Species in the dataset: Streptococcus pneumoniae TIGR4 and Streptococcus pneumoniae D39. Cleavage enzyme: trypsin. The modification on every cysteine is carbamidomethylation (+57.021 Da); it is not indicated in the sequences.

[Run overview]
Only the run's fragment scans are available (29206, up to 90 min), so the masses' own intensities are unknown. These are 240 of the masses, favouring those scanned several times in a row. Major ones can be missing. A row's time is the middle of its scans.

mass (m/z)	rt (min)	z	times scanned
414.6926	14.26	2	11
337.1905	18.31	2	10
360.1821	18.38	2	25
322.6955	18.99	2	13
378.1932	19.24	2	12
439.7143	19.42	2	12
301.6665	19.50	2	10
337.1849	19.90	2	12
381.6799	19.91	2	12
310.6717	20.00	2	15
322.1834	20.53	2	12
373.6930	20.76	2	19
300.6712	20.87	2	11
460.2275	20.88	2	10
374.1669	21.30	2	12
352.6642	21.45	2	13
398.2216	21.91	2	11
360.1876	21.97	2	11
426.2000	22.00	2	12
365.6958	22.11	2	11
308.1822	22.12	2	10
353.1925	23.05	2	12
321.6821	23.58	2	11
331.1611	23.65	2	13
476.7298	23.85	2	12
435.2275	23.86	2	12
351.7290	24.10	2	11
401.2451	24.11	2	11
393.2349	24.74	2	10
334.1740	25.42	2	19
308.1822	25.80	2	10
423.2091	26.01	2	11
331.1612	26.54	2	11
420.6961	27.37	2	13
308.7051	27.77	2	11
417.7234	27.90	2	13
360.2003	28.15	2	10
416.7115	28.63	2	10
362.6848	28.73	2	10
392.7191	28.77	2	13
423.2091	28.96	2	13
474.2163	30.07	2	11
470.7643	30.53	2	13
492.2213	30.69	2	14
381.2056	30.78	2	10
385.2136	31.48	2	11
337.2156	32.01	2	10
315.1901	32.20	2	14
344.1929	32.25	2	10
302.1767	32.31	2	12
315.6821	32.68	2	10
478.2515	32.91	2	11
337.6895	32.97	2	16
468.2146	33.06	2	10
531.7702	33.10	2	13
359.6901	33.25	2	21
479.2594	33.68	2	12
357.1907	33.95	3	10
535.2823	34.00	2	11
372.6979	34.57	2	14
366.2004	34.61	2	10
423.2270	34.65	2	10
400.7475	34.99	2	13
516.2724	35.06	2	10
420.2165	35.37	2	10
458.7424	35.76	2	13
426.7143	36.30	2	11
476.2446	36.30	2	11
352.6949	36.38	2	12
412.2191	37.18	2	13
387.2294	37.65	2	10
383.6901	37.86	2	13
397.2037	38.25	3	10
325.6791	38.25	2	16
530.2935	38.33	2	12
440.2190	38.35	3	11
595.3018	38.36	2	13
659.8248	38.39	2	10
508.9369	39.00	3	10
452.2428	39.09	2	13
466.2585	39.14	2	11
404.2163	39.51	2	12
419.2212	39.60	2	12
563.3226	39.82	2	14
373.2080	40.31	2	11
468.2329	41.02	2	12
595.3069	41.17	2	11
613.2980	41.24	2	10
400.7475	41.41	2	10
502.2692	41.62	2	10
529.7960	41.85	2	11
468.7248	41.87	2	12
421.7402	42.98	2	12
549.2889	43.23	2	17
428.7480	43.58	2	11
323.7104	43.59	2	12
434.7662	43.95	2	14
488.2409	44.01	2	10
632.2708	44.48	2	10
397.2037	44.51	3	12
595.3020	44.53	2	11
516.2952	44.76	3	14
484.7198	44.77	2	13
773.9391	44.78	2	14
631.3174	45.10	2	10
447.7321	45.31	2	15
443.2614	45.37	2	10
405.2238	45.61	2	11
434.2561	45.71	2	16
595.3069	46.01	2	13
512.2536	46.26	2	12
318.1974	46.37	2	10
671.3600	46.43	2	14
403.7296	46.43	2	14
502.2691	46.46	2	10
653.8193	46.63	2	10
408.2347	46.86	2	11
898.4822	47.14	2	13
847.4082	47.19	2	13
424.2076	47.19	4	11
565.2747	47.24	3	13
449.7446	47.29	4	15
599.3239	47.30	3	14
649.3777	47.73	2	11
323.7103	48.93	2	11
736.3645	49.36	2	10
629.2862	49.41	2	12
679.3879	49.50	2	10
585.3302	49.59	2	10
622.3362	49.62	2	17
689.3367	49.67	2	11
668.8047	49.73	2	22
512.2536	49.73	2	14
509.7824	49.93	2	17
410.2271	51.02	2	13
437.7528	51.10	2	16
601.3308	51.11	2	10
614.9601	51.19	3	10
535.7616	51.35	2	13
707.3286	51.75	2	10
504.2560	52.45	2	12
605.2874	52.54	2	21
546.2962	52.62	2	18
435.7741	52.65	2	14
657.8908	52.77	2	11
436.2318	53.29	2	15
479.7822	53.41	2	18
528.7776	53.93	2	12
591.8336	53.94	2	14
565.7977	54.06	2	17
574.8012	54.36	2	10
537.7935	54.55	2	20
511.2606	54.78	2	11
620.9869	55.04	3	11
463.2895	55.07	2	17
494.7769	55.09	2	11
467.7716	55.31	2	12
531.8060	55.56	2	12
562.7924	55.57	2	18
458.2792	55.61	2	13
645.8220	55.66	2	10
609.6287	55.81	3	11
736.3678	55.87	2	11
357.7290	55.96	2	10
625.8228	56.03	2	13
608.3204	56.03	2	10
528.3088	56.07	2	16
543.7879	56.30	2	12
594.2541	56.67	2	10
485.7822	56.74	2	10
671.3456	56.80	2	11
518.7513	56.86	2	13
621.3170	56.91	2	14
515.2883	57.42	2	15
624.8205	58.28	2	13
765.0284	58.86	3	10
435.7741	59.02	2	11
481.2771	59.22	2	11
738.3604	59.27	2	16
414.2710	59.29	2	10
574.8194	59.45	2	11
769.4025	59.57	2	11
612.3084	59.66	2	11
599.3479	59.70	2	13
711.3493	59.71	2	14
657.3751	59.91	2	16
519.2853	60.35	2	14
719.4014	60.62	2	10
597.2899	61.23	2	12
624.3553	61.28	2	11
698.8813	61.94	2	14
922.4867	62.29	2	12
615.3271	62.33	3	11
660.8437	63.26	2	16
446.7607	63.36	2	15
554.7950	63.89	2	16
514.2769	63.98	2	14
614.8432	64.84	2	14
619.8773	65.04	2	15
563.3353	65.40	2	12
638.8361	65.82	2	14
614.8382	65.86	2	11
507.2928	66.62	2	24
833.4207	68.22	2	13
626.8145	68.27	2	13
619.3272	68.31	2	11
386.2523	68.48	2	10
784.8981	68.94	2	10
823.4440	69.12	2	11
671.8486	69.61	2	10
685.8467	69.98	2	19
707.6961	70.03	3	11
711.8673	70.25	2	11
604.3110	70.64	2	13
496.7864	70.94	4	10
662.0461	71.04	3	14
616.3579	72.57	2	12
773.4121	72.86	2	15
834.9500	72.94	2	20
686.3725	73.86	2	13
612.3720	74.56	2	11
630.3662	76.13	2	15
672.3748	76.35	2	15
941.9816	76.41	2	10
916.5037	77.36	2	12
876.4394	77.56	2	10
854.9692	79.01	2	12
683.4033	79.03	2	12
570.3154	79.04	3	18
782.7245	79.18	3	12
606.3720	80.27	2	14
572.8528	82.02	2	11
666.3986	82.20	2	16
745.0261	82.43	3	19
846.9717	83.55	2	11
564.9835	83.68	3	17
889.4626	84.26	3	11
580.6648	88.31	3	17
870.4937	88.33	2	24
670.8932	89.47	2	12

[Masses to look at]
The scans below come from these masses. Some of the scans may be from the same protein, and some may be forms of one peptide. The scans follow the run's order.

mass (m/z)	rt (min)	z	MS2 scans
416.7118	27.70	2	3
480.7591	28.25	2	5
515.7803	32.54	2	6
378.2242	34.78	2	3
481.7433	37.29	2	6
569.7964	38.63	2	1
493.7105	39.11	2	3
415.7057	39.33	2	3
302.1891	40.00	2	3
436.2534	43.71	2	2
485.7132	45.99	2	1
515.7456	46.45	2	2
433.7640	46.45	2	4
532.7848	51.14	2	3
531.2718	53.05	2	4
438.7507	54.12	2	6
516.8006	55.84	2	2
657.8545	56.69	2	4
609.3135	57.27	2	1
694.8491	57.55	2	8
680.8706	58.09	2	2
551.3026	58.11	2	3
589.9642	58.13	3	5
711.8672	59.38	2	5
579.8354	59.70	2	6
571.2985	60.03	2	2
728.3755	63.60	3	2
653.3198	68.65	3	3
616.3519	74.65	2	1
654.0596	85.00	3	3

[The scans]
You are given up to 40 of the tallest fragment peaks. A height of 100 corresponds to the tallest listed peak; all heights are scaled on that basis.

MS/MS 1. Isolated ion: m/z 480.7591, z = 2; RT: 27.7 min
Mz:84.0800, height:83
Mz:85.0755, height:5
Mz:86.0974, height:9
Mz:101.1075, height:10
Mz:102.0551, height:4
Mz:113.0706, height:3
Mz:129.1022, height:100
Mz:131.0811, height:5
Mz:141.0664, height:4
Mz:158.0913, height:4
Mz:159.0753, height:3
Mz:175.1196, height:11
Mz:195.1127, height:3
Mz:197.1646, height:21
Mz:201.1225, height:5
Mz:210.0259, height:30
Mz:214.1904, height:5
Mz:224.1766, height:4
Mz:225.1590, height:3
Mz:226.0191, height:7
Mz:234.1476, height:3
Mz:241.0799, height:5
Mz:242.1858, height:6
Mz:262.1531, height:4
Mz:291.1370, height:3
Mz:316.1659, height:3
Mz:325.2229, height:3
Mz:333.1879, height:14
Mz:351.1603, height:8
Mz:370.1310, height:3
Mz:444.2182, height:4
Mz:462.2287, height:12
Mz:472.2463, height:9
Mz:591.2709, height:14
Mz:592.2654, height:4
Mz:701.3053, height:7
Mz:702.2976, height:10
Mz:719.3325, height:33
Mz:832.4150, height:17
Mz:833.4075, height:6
Best hit: KIQEEASR
Match probability: 0.99
Lower-ranked matches: none close
From: Probable nitronate monooxygenase (fabK, A0A0H2ZNM6)
Peak identities:
mz,ion
84.0800,immonium K-NH3
719.3325,y_6
832.4150,y_7
591.2709,y_5
333.1879,y_3
462.2287,y_4
175.1196,y_1
702.2976,y_6-NH3
101.1075,a_1
86.0974,immonium L/I
472.2463,precursor-NH3++
351.1603,y_6-H2O++
242.1858,b_2
214.1904,a_2
224.1766,b_2-H2O
158.0913,y_1-NH3
444.2182,y_4-H2O
262.1531,y_2
102.0551,immonium E
225.1590,b_2-NH3
316.1659,y_3-NH3

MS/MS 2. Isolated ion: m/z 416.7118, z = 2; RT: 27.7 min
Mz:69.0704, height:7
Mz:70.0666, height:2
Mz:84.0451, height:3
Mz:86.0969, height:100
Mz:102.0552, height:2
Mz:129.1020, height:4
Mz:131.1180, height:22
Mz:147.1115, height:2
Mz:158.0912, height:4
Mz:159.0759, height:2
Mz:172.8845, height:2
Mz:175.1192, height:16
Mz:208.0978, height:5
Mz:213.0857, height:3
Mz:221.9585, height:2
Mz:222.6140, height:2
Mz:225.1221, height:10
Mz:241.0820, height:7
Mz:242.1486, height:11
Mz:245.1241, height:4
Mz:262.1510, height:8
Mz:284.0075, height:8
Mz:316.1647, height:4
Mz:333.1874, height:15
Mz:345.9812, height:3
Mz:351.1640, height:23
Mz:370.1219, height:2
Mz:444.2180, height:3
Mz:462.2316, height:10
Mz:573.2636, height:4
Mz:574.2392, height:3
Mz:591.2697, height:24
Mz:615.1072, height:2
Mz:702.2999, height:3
Relative to scan 1, the neutral mass is about 128.09 Da lighter. The peaks in common include scan 1's y_1, y_2, y_3, y_4 and y_5.
Best hit: IQEEASR
Match probability: 0.99
Lower-ranked matches: none close
From: Probable nitronate monooxygenase (fabK, A0A0H2ZNM6)
Peak identities:
mz,ion
86.0969,immonium L/I
591.2697,y_5
351.1640,y_6-H2O++
175.1192,y_1
333.1874,y_3
242.1486,b_2
462.2316,y_4
225.1221,b_2-NH3
262.1510,y_2
245.1241,y_2-NH3
158.0912,y_1-NH3
573.2636,y_5-H2O
316.1647,y_3-NH3
702.2999,y_6-NH3
444.2180,y_4-H2O
574.2392,y_5-NH3
84.0451,immonium E-H2O
159.0759,int(AS)
222.6140,y_4-H2O++
102.0552,immonium E

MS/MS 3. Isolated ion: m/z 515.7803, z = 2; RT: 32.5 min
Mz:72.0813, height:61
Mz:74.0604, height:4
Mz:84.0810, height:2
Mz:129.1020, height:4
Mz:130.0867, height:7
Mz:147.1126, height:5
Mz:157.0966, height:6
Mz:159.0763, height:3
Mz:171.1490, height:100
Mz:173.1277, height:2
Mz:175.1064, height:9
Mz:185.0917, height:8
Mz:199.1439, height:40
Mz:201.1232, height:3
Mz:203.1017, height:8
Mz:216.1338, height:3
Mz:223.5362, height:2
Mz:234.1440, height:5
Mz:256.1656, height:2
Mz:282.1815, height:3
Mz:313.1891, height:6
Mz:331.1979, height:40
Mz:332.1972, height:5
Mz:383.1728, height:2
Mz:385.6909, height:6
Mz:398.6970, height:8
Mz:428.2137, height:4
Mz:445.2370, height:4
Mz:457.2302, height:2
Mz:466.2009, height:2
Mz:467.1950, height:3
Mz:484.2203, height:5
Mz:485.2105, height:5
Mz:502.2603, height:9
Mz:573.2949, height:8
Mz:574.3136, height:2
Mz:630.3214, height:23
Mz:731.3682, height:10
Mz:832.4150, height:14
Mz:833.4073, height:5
Best hit: VVTTGAGNPSK
Match probability: 0.99
Lower-ranked matches: none close
From: Probable nitronate monooxygenase (fabK, A0A0H2ZNM6)
Peak identities:
mz,ion
171.1490,a_2
72.0813,immonium V
331.1979,y_3
199.1439,b_2
630.3214,y_7
832.4150,y_9
731.3682,y_8
502.2603,y_5
175.1064,int(TT-CO)
185.0917,int(PS)
203.1017,int(TT)
573.2949,y_6
130.0867,y_1-NH3
313.1891,y_3-H2O
157.0966,int(PS-CO)
234.1440,y_2
147.1126,y_1
445.2370,y_4
74.0604,immonium T
129.1020,y_1-H2O
428.2137,y_4-NH3
282.1815,b_3-H2O
201.1232,int(VT)
159.0763,int(TG)
216.1338,y_2-H2O
84.0810,immonium K-NH3
173.1277,int(VT-CO)

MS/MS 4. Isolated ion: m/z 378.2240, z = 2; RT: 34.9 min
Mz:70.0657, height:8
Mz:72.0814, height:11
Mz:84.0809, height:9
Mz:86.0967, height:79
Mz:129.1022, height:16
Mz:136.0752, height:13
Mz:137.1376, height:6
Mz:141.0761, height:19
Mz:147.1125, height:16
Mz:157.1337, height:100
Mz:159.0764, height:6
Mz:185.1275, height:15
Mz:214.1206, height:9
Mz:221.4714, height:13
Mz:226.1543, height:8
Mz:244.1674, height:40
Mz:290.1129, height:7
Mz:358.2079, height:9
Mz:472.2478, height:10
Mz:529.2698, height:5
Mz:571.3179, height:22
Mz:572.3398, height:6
Best hit: AIVNNPK
Match probability: 0.99
Lower-ranked matches: none close
From: Cell division ATP-binding protein FtsE (ftsE, A0A0H2ZM82)
Peak identities:
mz,ion
157.1337,a_2
86.0967,immonium L/I
244.1674,y_2
571.3179,y_5
147.1125,y_1
129.1022,y_1-H2O
185.1275,b_2
72.0814,immonium V
472.2478,y_4
84.0809,immonium K-NH3
358.2079,y_3
70.0657,immonium P
226.1543,y_2-H2O

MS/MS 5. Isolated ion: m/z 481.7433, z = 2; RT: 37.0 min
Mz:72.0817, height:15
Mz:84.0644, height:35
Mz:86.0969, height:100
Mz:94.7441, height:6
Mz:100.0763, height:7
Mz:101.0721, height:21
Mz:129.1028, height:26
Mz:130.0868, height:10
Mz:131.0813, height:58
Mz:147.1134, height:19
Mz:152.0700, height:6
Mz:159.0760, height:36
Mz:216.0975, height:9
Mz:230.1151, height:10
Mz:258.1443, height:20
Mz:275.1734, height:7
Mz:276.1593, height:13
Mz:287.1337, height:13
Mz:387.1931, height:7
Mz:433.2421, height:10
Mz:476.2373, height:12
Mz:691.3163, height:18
Best hit: SAISQAEEK
Match probability: 0.99
Lower-ranked matches: none close
From: Cell division protein FtsA (ftsA, A0A0H2ZPT5)
Peak identities:
mz,ion
86.0969,immonium L/I
131.0813,a_2
159.0760,b_2
129.1028,y_1-H2O
101.0721,immonium Q
258.1443,y_2-H2O
147.1134,y_1
691.3163,y_6
287.1337,int(SQA)
276.1593,y_2
476.2373,y_4
130.0868,y_1-NH3
216.0975,int(SQ)
387.1931,y_3-H2O

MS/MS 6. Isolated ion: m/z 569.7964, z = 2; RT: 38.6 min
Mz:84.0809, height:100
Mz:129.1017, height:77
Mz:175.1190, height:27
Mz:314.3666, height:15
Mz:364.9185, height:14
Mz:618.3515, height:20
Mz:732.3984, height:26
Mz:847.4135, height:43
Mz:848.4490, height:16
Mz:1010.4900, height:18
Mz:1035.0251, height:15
Best hit: KYDNGTTALR
Match probability: 0.99
Lower-ranked matches: none close
From: Cell division ATP-binding protein FtsE (ftsE, A0A0H2ZM82)
Peak identities:
mz,ion
84.0809,immonium K-NH3
847.4135,y_8
175.1190,y_1
732.3984,y_7
618.3515,y_6
1010.4900,y_9

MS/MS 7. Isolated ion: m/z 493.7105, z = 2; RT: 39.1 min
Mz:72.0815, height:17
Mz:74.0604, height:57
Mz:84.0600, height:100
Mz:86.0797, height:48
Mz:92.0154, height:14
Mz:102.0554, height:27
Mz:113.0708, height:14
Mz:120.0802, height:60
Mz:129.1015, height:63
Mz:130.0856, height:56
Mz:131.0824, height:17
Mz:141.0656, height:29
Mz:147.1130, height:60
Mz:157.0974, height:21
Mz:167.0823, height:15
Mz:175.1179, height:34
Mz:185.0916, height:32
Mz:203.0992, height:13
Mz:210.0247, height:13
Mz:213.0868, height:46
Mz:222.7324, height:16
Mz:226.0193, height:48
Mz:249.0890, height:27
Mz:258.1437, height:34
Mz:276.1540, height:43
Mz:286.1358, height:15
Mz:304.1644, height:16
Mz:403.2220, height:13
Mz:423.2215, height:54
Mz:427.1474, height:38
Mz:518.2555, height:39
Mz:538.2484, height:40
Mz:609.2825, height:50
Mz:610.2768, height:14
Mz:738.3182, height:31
Best hit: M(ox)TEADFEK
Match probability: 0.99
Lower-ranked matches: none close
From: 3-oxoacyl-[acyl-carrier-protein] reductase (fabG, A0A0H2ZMC0)
Peak identities:
mz,ion
129.1015,y_1-H2O
120.0802,immonium F
147.1130,y_1
74.0604,immonium T
130.0856,y_1-NH3
423.2215,y_3
609.2825,y_5
276.1540,y_2
538.2484,y_4
258.1437,y_2-H2O
185.0916,b_2-CH4SO
102.0554,immonium E
249.0890,b_2

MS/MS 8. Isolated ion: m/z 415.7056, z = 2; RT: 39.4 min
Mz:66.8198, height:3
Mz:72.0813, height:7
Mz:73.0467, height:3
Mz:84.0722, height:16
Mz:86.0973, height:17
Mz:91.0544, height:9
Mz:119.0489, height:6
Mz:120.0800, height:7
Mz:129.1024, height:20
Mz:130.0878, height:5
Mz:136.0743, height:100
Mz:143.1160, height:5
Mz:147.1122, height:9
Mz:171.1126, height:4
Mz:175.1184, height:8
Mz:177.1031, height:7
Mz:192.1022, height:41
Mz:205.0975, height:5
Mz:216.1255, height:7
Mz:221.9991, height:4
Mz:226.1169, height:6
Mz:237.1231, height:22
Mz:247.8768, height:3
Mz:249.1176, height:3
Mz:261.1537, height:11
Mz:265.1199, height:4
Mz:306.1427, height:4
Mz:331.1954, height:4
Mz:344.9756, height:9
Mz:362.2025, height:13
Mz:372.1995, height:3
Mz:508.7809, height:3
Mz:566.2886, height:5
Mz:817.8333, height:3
Best hit: YTGFTNK
Match probability: 0.95
Lower-ranked matches: none close
From: Large ribosomal subunit protein uL23 (rplW, Q04MN4)
Peak identities:
mz,ion
136.0743,immonium Y
237.1231,a_2
129.1024,y_1-H2O
362.2025,y_3
261.1537,y_2
147.1122,y_1
120.0800,immonium F
177.1031,int(GF-CO)
205.0975,int(GF)
130.0878,y_1-NH3
566.2886,y_5
265.1199,b_2
306.1427,int(TGF)

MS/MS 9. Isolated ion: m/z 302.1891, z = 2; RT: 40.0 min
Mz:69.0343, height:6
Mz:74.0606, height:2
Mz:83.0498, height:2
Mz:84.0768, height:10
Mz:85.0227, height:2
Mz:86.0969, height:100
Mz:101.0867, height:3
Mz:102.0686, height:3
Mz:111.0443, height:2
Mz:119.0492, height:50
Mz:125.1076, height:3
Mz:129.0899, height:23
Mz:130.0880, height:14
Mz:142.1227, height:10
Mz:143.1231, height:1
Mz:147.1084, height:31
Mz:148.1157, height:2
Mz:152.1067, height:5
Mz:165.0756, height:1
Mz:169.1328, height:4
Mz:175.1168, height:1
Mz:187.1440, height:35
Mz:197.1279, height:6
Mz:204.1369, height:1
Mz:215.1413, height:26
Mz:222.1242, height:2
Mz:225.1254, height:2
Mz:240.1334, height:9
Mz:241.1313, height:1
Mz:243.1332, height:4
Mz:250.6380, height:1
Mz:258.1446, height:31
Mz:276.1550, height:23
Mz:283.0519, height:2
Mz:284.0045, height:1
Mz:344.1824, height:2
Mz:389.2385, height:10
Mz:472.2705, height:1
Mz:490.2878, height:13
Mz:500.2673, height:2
Best hit: no confident match

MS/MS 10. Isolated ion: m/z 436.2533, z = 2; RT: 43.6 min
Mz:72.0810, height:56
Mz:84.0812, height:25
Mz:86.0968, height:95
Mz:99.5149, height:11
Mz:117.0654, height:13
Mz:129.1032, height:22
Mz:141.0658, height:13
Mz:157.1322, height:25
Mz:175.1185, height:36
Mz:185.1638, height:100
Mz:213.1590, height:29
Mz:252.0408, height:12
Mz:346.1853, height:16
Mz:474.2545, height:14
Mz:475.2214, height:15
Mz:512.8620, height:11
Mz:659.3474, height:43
Best hit: VIAIENGR
Match probability: 0.99
Lower-ranked matches: none close
From: Cell division ATP-binding protein FtsE (ftsE, A0A0H2ZM82)
Peak identities:
mz,ion
185.1638,a_2
86.0968,immonium L/I
72.0810,immonium V
659.3474,y_6
175.1185,y_1
213.1590,b_2
346.1853,y_3
475.2214,y_4

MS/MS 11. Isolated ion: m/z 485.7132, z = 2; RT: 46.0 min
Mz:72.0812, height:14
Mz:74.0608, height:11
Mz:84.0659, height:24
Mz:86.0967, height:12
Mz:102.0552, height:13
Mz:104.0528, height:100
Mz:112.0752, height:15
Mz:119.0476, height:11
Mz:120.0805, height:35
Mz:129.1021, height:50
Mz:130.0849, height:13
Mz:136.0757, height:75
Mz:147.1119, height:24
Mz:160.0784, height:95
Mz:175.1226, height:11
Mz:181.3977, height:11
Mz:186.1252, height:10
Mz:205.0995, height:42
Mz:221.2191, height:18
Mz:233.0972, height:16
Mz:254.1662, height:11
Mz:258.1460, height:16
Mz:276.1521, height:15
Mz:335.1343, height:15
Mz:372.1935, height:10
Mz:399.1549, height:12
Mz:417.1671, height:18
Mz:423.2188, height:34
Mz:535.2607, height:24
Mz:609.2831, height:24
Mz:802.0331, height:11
Against scan 7, the neutral mass is about 15.99 Da lighter. Shared peaks include that scan's y_1, y_2, y_3 and y_5. Shifted by that mass: that scan's b_2 to 233.0972.
Best hit: MTEADFEK
Match probability: 0.99
Lower-ranked matches: none close
From: 3-oxoacyl-[acyl-carrier-protein] reductase (fabG, A0A0H2ZMC0)
Peak identities:
mz,ion
104.0528,immonium M
129.1021,y_1-H2O
205.0995,a_2
120.0805,immonium F
423.2188,y_3
147.1119,y_1
609.2831,y_5
233.0972,b_2
258.1460,y_2-H2O
276.1521,y_2
130.0849,y_1-NH3
102.0552,immonium E
74.0608,immonium T

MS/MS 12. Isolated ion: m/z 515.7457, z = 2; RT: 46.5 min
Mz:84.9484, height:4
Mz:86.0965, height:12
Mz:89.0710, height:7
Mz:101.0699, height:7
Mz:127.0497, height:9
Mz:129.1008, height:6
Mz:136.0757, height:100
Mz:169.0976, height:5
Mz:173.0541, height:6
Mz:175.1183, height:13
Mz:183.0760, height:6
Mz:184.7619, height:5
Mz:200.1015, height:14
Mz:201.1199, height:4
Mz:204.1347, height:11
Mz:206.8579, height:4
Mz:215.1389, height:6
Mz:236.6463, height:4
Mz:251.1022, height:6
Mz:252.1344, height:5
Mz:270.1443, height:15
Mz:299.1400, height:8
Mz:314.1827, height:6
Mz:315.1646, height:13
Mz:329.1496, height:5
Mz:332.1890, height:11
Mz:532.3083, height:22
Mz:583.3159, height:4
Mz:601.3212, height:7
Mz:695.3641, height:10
Best hit: GDYYSIQGK
Match probability: 0.99
Lower-ranked matches: none close
From: Lipoprotein, putative (SPD_0549, A0A0H2ZP28)
Peak identities:
mz,ion
136.0757,immonium Y
532.3083,y_5
315.1646,y_3-NH3
86.0965,immonium L/I
204.1347,y_2
332.1890,y_3
695.3641,y_6
101.0699,immonium Q
251.1022,int(YS)
129.1008,y_1-H2O
173.0541,b_2
201.1199,int(SI)

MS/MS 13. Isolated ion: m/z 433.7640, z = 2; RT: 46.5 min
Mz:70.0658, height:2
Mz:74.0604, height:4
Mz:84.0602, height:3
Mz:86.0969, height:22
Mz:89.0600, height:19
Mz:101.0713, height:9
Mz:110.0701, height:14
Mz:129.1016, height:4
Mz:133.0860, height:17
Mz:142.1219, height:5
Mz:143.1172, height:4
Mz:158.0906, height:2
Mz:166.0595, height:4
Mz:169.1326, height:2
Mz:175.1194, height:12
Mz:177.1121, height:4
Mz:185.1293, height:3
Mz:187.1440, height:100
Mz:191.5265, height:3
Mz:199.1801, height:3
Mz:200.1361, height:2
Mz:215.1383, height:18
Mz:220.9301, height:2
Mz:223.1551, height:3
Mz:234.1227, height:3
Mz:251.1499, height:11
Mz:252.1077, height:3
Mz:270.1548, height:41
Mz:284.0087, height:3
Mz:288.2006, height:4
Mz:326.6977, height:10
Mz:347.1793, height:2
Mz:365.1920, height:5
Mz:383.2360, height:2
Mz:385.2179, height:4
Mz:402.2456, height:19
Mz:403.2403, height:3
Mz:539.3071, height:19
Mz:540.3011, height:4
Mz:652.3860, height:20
Best hit: TILHNLR
Match probability: 0.99
Lower-ranked matches: none close
From: Cell division protein FtsA (ftsA, A0A0H2ZPT5)
Peak identities:
mz,ion
187.1440,a_2
270.1548,y_4++
86.0969,immonium L/I
652.3860,y_5
539.3071,y_4
402.2456,y_3
215.1383,b_2
110.0701,immonium H
175.1194,y_1
251.1499,int(LH)
326.6977,y_5++
365.1920,int(LHN)
74.0604,a_1
385.2179,y_3-NH3
288.2006,y_2
252.1077,int(HN)
223.1551,int(LH-CO)
383.2360,y_6++
158.0906,y_1-NH3

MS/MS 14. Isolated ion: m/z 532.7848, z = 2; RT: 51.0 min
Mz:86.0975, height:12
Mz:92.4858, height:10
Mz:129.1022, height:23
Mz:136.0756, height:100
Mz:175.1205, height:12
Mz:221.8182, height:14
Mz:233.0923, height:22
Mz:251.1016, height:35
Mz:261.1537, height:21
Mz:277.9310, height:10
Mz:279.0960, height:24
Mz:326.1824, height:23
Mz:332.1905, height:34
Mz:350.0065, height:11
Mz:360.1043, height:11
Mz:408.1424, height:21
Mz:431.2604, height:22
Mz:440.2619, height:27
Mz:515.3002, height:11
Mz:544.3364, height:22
Best hit: YDEIIVANK
Match probability: 0.90
Lower-ranked matches: YDEIVIANK, 0.10
Different peptides fit this precursor.
From: Lipoprotein, putative (SPD_0549, A0A0H2ZP28)
Peak identities under the best match:
mz,ion
136.0756,immonium Y
251.1016,a_2
332.1905,y_3
279.0960,b_2
129.1022,y_1-H2O
431.2604,y_4
544.3364,y_5
408.1424,b_3
261.1537,y_2
86.0975,immonium L/I

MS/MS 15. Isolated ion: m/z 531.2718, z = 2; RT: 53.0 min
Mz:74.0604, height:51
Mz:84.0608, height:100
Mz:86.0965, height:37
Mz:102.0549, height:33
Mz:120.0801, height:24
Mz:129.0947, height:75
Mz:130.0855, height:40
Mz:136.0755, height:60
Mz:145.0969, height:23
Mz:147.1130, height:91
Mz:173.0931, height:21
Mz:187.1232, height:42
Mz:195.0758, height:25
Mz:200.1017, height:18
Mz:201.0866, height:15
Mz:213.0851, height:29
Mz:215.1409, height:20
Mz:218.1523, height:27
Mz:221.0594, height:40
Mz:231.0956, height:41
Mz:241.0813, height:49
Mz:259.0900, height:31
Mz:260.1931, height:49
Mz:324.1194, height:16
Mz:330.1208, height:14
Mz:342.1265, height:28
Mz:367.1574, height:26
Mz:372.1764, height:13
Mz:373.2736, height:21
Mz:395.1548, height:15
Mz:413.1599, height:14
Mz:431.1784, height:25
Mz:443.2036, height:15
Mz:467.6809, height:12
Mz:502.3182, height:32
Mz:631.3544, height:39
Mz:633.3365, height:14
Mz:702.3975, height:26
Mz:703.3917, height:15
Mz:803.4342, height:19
Best hit: EETAEEILK
Match probability: 0.99
Lower-ranked matches: none close
From: Probable nitronate monooxygenase (fabK, A0A0H2ZNM6)
Peak identities:
mz,ion
147.1130,y_1
74.0604,immonium T
260.1931,y_2
241.0813,b_2-H2O
231.0956,a_2
130.0855,y_1-NH3
631.3544,y_5
86.0965,immonium L/I
102.0549,a_1
502.3182,y_4
259.0900,b_2
342.1265,b_3-H2O
702.3975,y_6
431.1784,b_4
373.2736,y_3
803.4342,y_7
201.0866,int(AE)
413.1599,b_4-H2O

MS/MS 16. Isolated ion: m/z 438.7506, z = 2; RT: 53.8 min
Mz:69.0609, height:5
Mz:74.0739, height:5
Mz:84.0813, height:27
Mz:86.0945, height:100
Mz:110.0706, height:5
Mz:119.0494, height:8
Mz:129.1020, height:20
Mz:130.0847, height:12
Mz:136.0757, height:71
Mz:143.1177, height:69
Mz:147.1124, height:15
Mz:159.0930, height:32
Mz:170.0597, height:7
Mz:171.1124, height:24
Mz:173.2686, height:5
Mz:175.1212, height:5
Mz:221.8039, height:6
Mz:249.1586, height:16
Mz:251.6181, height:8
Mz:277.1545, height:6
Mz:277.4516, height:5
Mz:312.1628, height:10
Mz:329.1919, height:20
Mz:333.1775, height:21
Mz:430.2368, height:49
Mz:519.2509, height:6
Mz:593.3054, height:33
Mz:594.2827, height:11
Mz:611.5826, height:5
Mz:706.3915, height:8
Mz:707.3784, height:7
Best hit: GLLYTGPR
Match probability: 0.99
Lower-ranked matches: none close
From: Cell division protein FtsA (ftsA, A0A0H2ZPT5)
Peak identities:
mz,ion
86.0945,immonium L/I
136.0757,immonium Y
143.1177,a_2
430.2368,y_4
593.3054,y_5
171.1124,b_2
329.1919,y_3
249.1586,int(LY-CO)
312.1628,y_3-NH3
706.3915,y_6
277.1545,int(LY)
175.1212,y_1

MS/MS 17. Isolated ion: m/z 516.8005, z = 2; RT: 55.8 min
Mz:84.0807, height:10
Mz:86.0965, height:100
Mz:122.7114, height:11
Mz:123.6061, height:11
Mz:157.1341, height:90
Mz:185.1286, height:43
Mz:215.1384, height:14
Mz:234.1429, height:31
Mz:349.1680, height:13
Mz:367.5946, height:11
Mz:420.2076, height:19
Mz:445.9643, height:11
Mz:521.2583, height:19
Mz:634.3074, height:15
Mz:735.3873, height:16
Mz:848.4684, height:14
Best hit: AIITLTADSK
Match probability: 0.99
Lower-ranked matches: none close
From: Large ribosomal subunit protein uL23 (rplW, Q04MN4)
Peak identities:
mz,ion
86.0965,immonium L/I
157.1341,a_2
185.1286,b_2
234.1429,y_2
521.2583,y_5
420.2076,y_4
735.3873,y_7
215.1384,int(IT)
848.4684,y_8
349.1680,y_3
84.0807,immonium K-NH3

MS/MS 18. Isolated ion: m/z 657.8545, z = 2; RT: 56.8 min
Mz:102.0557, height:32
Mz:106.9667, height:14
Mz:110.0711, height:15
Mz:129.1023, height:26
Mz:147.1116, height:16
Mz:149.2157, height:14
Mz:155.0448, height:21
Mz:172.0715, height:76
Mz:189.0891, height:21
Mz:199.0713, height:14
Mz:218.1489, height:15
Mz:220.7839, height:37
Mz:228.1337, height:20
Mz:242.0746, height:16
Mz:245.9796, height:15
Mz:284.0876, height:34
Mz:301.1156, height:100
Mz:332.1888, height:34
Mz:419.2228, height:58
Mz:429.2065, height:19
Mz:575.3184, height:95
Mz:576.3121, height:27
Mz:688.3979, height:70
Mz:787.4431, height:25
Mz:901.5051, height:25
Best hit: NGELNVIGVSNAK
Match probability: 0.99
Lower-ranked matches: none close
From: Cell division protein FtsA (ftsA, A0A0H2ZPT5)
Peak identities:
mz,ion
301.1156,b_3
575.3184,y_6
172.0715,b_2
688.3979,y_7
419.2228,y_4
284.0876,b_3-NH3
332.1888,y_3
102.0557,immonium E
129.1023,y_1-H2O
901.5051,y_9
155.0448,b_2-NH3
228.1337,int(LN)
147.1116,y_1
218.1489,y_2

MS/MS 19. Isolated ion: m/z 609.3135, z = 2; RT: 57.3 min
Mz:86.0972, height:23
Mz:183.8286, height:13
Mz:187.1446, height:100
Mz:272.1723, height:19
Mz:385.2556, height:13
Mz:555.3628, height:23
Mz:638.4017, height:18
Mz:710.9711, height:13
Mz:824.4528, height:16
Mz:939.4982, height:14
Best hit: TLDGEM(ox)GILPR
Match probability: 0.90
Lower-ranked matches: none close
From: ATP synthase epsilon chain (atpC, Q04N64)
Peak identities:
mz,ion
187.1446,a_2
555.3628,y_5
86.0972,immonium L/I
272.1723,y_2
638.4017,y_6-CH4SO
385.2556,y_3

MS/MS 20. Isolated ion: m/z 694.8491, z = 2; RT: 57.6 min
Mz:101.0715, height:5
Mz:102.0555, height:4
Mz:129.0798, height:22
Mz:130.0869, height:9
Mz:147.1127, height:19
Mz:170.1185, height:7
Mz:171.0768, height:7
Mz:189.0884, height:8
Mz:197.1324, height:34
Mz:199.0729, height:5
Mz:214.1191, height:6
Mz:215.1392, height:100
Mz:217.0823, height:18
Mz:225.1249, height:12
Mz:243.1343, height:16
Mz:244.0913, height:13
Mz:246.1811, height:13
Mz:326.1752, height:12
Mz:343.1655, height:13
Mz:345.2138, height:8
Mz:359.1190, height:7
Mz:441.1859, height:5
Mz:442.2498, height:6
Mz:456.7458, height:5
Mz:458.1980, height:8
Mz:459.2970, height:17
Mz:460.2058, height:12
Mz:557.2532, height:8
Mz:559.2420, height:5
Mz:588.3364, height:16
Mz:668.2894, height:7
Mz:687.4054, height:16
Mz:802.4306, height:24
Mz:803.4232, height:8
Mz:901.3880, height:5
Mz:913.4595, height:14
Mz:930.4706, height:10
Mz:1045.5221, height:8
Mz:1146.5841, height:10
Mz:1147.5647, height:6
Best hit: EITDQDVENVVK
Match probability: 0.99
Lower-ranked matches: none close
From: Cell division protein FtsA (ftsA, A0A0H2ZPT5)
Peak identities:
mz,ion
215.1392,a_2
802.4306,y_7
147.1127,y_1
217.0823,int(TD)
459.2970,y_4
588.3364,y_5
243.1343,b_2
687.4054,y_6
913.4595,y_8-NH3
244.0913,int(DQ)
246.1811,y_2
225.1249,b_2-H2O
326.1752,b_3-H2O
130.0869,y_1-NH3
189.0884,int(TD-CO)
1045.5221,y_9
359.1190,int(DQD)
214.1191,int(NV)
199.0729,int(TD-H2O)
101.0715,immonium Q
456.7458,y_8-H2O++
102.0555,a_1

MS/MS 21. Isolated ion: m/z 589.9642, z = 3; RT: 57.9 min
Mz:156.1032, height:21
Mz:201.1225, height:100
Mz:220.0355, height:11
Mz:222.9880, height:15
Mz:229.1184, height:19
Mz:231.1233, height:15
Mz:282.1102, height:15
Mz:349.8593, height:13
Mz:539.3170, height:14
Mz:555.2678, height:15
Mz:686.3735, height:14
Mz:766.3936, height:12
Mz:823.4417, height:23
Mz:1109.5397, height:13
Best hit: DIDTTISAQHFGHAVR
Match probability: 0.90
Lower-ranked matches: none close
From: Probable nitronate monooxygenase (fabK, A0A0H2ZNM6)
Peak identities:
mz,ion
201.1225,a_2
823.4417,y_7
229.1184,b_2
686.3735,y_6
1109.5397,y_10

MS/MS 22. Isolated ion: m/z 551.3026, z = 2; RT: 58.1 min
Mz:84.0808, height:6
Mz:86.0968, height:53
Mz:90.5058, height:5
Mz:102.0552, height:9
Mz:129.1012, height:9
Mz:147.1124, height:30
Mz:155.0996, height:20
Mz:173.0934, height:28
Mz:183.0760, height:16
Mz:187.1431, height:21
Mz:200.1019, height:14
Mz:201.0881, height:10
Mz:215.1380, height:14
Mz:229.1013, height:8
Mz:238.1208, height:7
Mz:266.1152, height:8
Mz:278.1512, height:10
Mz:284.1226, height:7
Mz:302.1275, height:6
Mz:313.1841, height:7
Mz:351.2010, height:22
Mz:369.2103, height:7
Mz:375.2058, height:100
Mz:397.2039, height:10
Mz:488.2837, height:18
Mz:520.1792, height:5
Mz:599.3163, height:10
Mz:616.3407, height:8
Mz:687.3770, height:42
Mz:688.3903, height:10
Best hit: EATLAQIPMK
Match probability: 0.99
Lower-ranked matches: none close
From: 3-oxoacyl-[acyl-carrier-protein] reductase (fabG, A0A0H2ZMC0)
Peak identities:
mz,ion
375.2058,y_3
86.0968,immonium L/I
687.3770,y_6
147.1124,y_1
173.0934,a_2
187.1431,int(TL-CO)
488.2837,y_4
183.0760,b_2-H2O
215.1380,int(TL)
200.1019,int(AQ)
278.1512,y_2
397.2039,b_4-H2O
599.3163,y_5-NH3
201.0881,b_2
102.0552,a_1
129.1012,y_1-H2O
616.3407,y_5
313.1841,int(LAQ)
284.1226,b_3-H2O
84.0808,immonium K-NH3
302.1275,b_3

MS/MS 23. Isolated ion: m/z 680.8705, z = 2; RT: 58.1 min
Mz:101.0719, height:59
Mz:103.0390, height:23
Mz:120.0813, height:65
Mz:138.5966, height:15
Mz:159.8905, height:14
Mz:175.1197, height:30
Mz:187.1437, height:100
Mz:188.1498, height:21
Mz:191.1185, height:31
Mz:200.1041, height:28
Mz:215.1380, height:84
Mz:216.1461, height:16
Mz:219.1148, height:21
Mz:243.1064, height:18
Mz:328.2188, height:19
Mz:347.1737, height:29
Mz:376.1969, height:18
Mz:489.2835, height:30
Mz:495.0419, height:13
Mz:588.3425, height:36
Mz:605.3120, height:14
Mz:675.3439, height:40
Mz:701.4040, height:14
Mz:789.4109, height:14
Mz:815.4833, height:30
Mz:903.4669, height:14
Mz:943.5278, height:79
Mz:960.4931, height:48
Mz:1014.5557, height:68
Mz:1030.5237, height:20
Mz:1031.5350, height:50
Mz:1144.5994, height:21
Best hit: FAQAGANIVLNSR
Match probability: 0.99
Lower-ranked matches: none close
From: 3-oxoacyl-[acyl-carrier-protein] reductase (fabG, A0A0H2ZMC0)
Peak identities:
mz,ion
943.5278,y_9
1014.5557,y_10
120.0813,immonium F
101.0719,immonium Q
588.3425,y_5
191.1185,a_2
175.1197,y_1
489.2835,y_4
815.4833,y_7
347.1737,b_3
200.1041,int(AQ)
219.1148,b_2
376.1969,y_3

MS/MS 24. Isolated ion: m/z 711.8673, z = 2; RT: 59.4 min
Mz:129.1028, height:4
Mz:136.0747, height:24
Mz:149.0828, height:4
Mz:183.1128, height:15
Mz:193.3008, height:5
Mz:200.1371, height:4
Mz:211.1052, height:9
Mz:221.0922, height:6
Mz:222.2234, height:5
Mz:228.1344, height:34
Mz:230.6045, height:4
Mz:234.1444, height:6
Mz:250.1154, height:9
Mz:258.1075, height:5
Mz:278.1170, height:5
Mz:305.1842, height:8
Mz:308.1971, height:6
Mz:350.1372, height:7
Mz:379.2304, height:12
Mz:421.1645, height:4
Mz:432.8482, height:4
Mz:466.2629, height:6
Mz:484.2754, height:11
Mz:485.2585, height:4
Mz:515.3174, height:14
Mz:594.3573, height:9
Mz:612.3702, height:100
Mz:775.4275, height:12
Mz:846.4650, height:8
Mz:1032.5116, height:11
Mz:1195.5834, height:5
Best hit: LNYGEAYPPLASK
Match probability: 0.99
Lower-ranked matches: none close
From: Cell division protein FtsA (ftsA, A0A0H2ZPT5)
Peak identities:
mz,ion
612.3702,y_6
228.1344,b_2
136.0747,immonium Y
515.3174,y_5
379.2304,int(PPLA)
775.4275,y_7
594.3573,y_6-H2O
211.1052,b_2-NH3
305.1842,y_3
846.4650,y_8
221.0922,int(YG)
308.1971,int(PPL)
234.1444,y_2
466.2629,int(PPLAS)
1195.5834,y_11
258.1075,int(GEA)
129.1028,y_1-H2O
200.1371,a_2

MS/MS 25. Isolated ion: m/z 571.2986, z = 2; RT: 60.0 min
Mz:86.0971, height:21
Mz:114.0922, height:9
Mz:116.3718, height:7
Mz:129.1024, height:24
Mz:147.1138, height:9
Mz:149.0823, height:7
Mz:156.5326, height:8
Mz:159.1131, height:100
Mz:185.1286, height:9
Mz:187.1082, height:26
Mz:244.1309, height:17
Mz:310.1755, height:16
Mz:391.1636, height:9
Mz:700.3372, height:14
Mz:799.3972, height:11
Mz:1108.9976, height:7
Best hit: SVGVVFQDYK
Match probability: 0.99
Lower-ranked matches: none close
From: Cell division ATP-binding protein FtsE (ftsE, A0A0H2ZM82)
Peak identities:
mz,ion
159.1131,a_2
187.1082,b_2
129.1024,y_1-H2O
244.1309,b_3
310.1755,y_2
700.3372,y_5
799.3972,y_6
147.1138,y_1
391.1636,int(FQD)

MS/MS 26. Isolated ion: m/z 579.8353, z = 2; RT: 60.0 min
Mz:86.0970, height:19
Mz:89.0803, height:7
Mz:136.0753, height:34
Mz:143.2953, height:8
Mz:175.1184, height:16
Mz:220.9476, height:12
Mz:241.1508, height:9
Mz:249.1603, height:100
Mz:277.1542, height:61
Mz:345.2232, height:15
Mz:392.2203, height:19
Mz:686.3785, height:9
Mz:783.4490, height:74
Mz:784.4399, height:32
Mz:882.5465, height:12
Best hit: LYVPNQVGIR
Match probability: 0.90
Lower-ranked matches: none close
From: Cell division protein FtsA (ftsA, A0A0H2ZPT5)
Peak identities:
mz,ion
249.1603,a_2
783.4490,y_7
277.1542,b_2
136.0753,immonium Y
86.0970,immonium L/I
175.1184,y_1
345.2232,y_3

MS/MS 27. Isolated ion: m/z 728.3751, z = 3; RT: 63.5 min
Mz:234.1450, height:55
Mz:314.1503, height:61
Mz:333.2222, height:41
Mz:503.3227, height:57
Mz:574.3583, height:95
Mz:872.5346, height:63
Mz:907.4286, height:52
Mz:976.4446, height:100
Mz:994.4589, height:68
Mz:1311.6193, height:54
Best hit: AVVHGDVDGGSVM(ox)AGQIAGLVSK
Match probability: 0.90
Lower-ranked matches: none close
From: a variant or close relative of Probable nitronate monooxygenase (fabK, A0A0H2ZNM6)
Peak identities:
mz,ion
976.4446,b_11-H2O
574.3583,y_6
994.4589,b_11
872.5346,y_9
503.3227,y_5
234.1450,y_2
1311.6193,b_14
907.4286,b_10

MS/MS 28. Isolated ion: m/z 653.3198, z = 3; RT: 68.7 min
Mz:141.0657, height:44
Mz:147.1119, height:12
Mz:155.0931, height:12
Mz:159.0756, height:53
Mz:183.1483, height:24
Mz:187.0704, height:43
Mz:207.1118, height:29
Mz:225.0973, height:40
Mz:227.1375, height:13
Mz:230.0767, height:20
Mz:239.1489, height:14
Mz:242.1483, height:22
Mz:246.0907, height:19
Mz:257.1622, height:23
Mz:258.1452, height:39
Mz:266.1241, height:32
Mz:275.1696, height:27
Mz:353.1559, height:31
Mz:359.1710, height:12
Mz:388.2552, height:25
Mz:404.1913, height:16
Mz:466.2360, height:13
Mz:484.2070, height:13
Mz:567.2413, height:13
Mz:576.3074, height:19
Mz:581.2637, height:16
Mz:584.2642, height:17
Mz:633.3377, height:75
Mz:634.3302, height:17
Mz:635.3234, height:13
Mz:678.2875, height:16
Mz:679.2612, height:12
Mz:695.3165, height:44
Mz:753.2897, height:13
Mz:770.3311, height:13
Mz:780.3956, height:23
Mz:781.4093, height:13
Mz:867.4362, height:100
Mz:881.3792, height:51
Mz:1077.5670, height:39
Best hit: GENDLSHQPISFGGMLQK
Match probability: 0.99
Lower-ranked matches: none close
From: Cell division protein FtsA (ftsA, A0A0H2ZPT5)
Peak identities:
mz,ion
867.4362,y_8
633.3377,y_6
159.0756,a_2
881.3792,b_8
187.0704,b_2
225.0973,int(SH)
1077.5670,y_10
258.1452,y_2-NH3
266.1241,int(HQ)
353.1559,int(SHQ)
275.1696,y_2
388.2552,y_3
780.3956,y_7
242.1483,int(LQ)
230.0767,int(ND)
246.0907,int(GGM)
576.3074,y_5
581.2637,b_11-NH3++
466.2360,int(LSHQ)
359.1710,int(GGML)
147.1119,y_1

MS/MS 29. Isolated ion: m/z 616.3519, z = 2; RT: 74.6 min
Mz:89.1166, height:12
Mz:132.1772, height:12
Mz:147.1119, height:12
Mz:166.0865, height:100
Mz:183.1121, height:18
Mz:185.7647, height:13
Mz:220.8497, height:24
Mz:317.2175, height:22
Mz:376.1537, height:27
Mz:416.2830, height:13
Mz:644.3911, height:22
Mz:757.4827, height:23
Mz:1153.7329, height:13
Best hit: VM(ox)EVLDLVGLK
Match probability: 0.99
Lower-ranked matches: none close
From: Cell division ATP-binding protein FtsE (ftsE, A0A0H2ZM82)
Peak identities:
mz,ion
376.1537,b_3
757.4827,y_7
317.2175,y_3
644.3911,y_6
183.1121,b_2-CH4SO
416.2830,y_4
147.1119,y_1

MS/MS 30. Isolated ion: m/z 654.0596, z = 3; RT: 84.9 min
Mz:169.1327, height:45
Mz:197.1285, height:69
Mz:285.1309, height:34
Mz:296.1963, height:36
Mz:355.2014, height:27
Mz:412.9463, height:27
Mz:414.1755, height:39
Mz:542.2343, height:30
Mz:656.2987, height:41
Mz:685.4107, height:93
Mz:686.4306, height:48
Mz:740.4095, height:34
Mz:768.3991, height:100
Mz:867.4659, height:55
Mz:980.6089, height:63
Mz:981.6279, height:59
Best hit: FHEAGIIVIPVVPSVALAK
Match probability: 0.90
Lower-ranked matches: none close
From: Probable nitronate monooxygenase (fabK, A0A0H2ZNM6)
Peak identities:
mz,ion
768.3991,b_7
685.4107,y_7
197.1285,int(PV)
980.6089,y_10
867.4659,b_8
169.1327,int(PV-CO)
414.1755,b_3
296.1963,int(PVV)
285.1309,b_2
740.4095,a_7
542.2343,b_5

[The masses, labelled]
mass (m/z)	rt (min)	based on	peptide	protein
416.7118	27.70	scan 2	IQEEASR	fabK
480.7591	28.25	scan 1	KIQEEASR	fabK
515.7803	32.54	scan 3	VVTTGAGNPSK	fabK
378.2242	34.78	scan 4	AIVNNPK	ftsE
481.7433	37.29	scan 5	SAISQAEEK	ftsA
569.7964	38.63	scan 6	KYDNGTTALR	ftsE
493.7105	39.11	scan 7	M(ox)TEADFEK	fabG
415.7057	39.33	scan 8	YTGFTNK	rplW
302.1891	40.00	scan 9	not assigned	-
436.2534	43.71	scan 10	VIAIENGR	ftsE
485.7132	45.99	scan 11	MTEADFEK	fabG
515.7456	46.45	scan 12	GDYYSIQGK	Lipoprotein, putative (A0A0H2ZP28)
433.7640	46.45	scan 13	TILHNLR	ftsA
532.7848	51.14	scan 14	YDEIIVANK	Lipoprotein, putative (A0A0H2ZP28)
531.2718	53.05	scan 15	EETAEEILK	fabK
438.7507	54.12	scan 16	GLLYTGPR	ftsA
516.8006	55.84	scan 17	AIITLTADSK	rplW
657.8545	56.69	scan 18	NGELNVIGVSNAK	ftsA
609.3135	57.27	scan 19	TLDGEM(ox)GILPR	atpC
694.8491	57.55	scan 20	EITDQDVENVVK	ftsA
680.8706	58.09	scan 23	FAQAGANIVLNSR	fabG
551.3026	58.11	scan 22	EATLAQIPMK	fabG
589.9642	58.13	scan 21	DIDTTISAQHFGHAVR	fabK
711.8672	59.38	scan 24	LNYGEAYPPLASK	ftsA
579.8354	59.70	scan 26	LYVPNQVGIR	ftsA
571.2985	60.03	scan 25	SVGVVFQDYK	ftsE
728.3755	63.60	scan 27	AVVHGDVDGGSVM(ox)AGQIAGLVSK	a variant or close relative of fabK
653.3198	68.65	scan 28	GENDLSHQPISFGGMLQK	ftsA
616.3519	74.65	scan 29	VM(ox)EVLDLVGLK	ftsE
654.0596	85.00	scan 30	FHEAGIIVIPVVPSVALAK	fabK

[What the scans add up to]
- Scans 1, 2, 3, 15, 21, 27 and 30: 7 peptides of Probable nitronate monooxygenase (fabK, A0A0H2ZNM6) or of its close relatives.
- Scans 4, 6, 10, 25 and 29: 5 peptides of Cell division ATP-binding protein FtsE (ftsE, A0A0H2ZM82). These scans cover residues 12-21, 82-91, 120-130, 153-159 and 209-216 of its 230 residues.
- Scans 5, 13, 16, 18, 20, 24, 26 and 28: 8 peptides of Cell division protein FtsA (ftsA, A0A0H2ZPT5). These scans cover residues 26-38, 59-67, 101-112, 156-170, 257-269, 347-356 and 386-403 of its 457 residues.
- Scans 7, 11, 22 and 23: 3 peptides of 3-oxoacyl-[acyl-carrier-protein] reductase (fabG, A0A0H2ZMC0). These scans cover residues 25-37, 100-107 and 200-209 of its 243 residues.
- Scans 8 and 17: 2 peptides of Large ribosomal subunit protein uL23 (rplW, Q04MN4). These scans cover residues 69-75 and 79-88 of its 98 residues.
- Scans 12 and 14: 2 peptides of Lipoprotein, putative (SPD_0549, A0A0H2ZP28). These scans cover residues 61-78 of its 238 residues.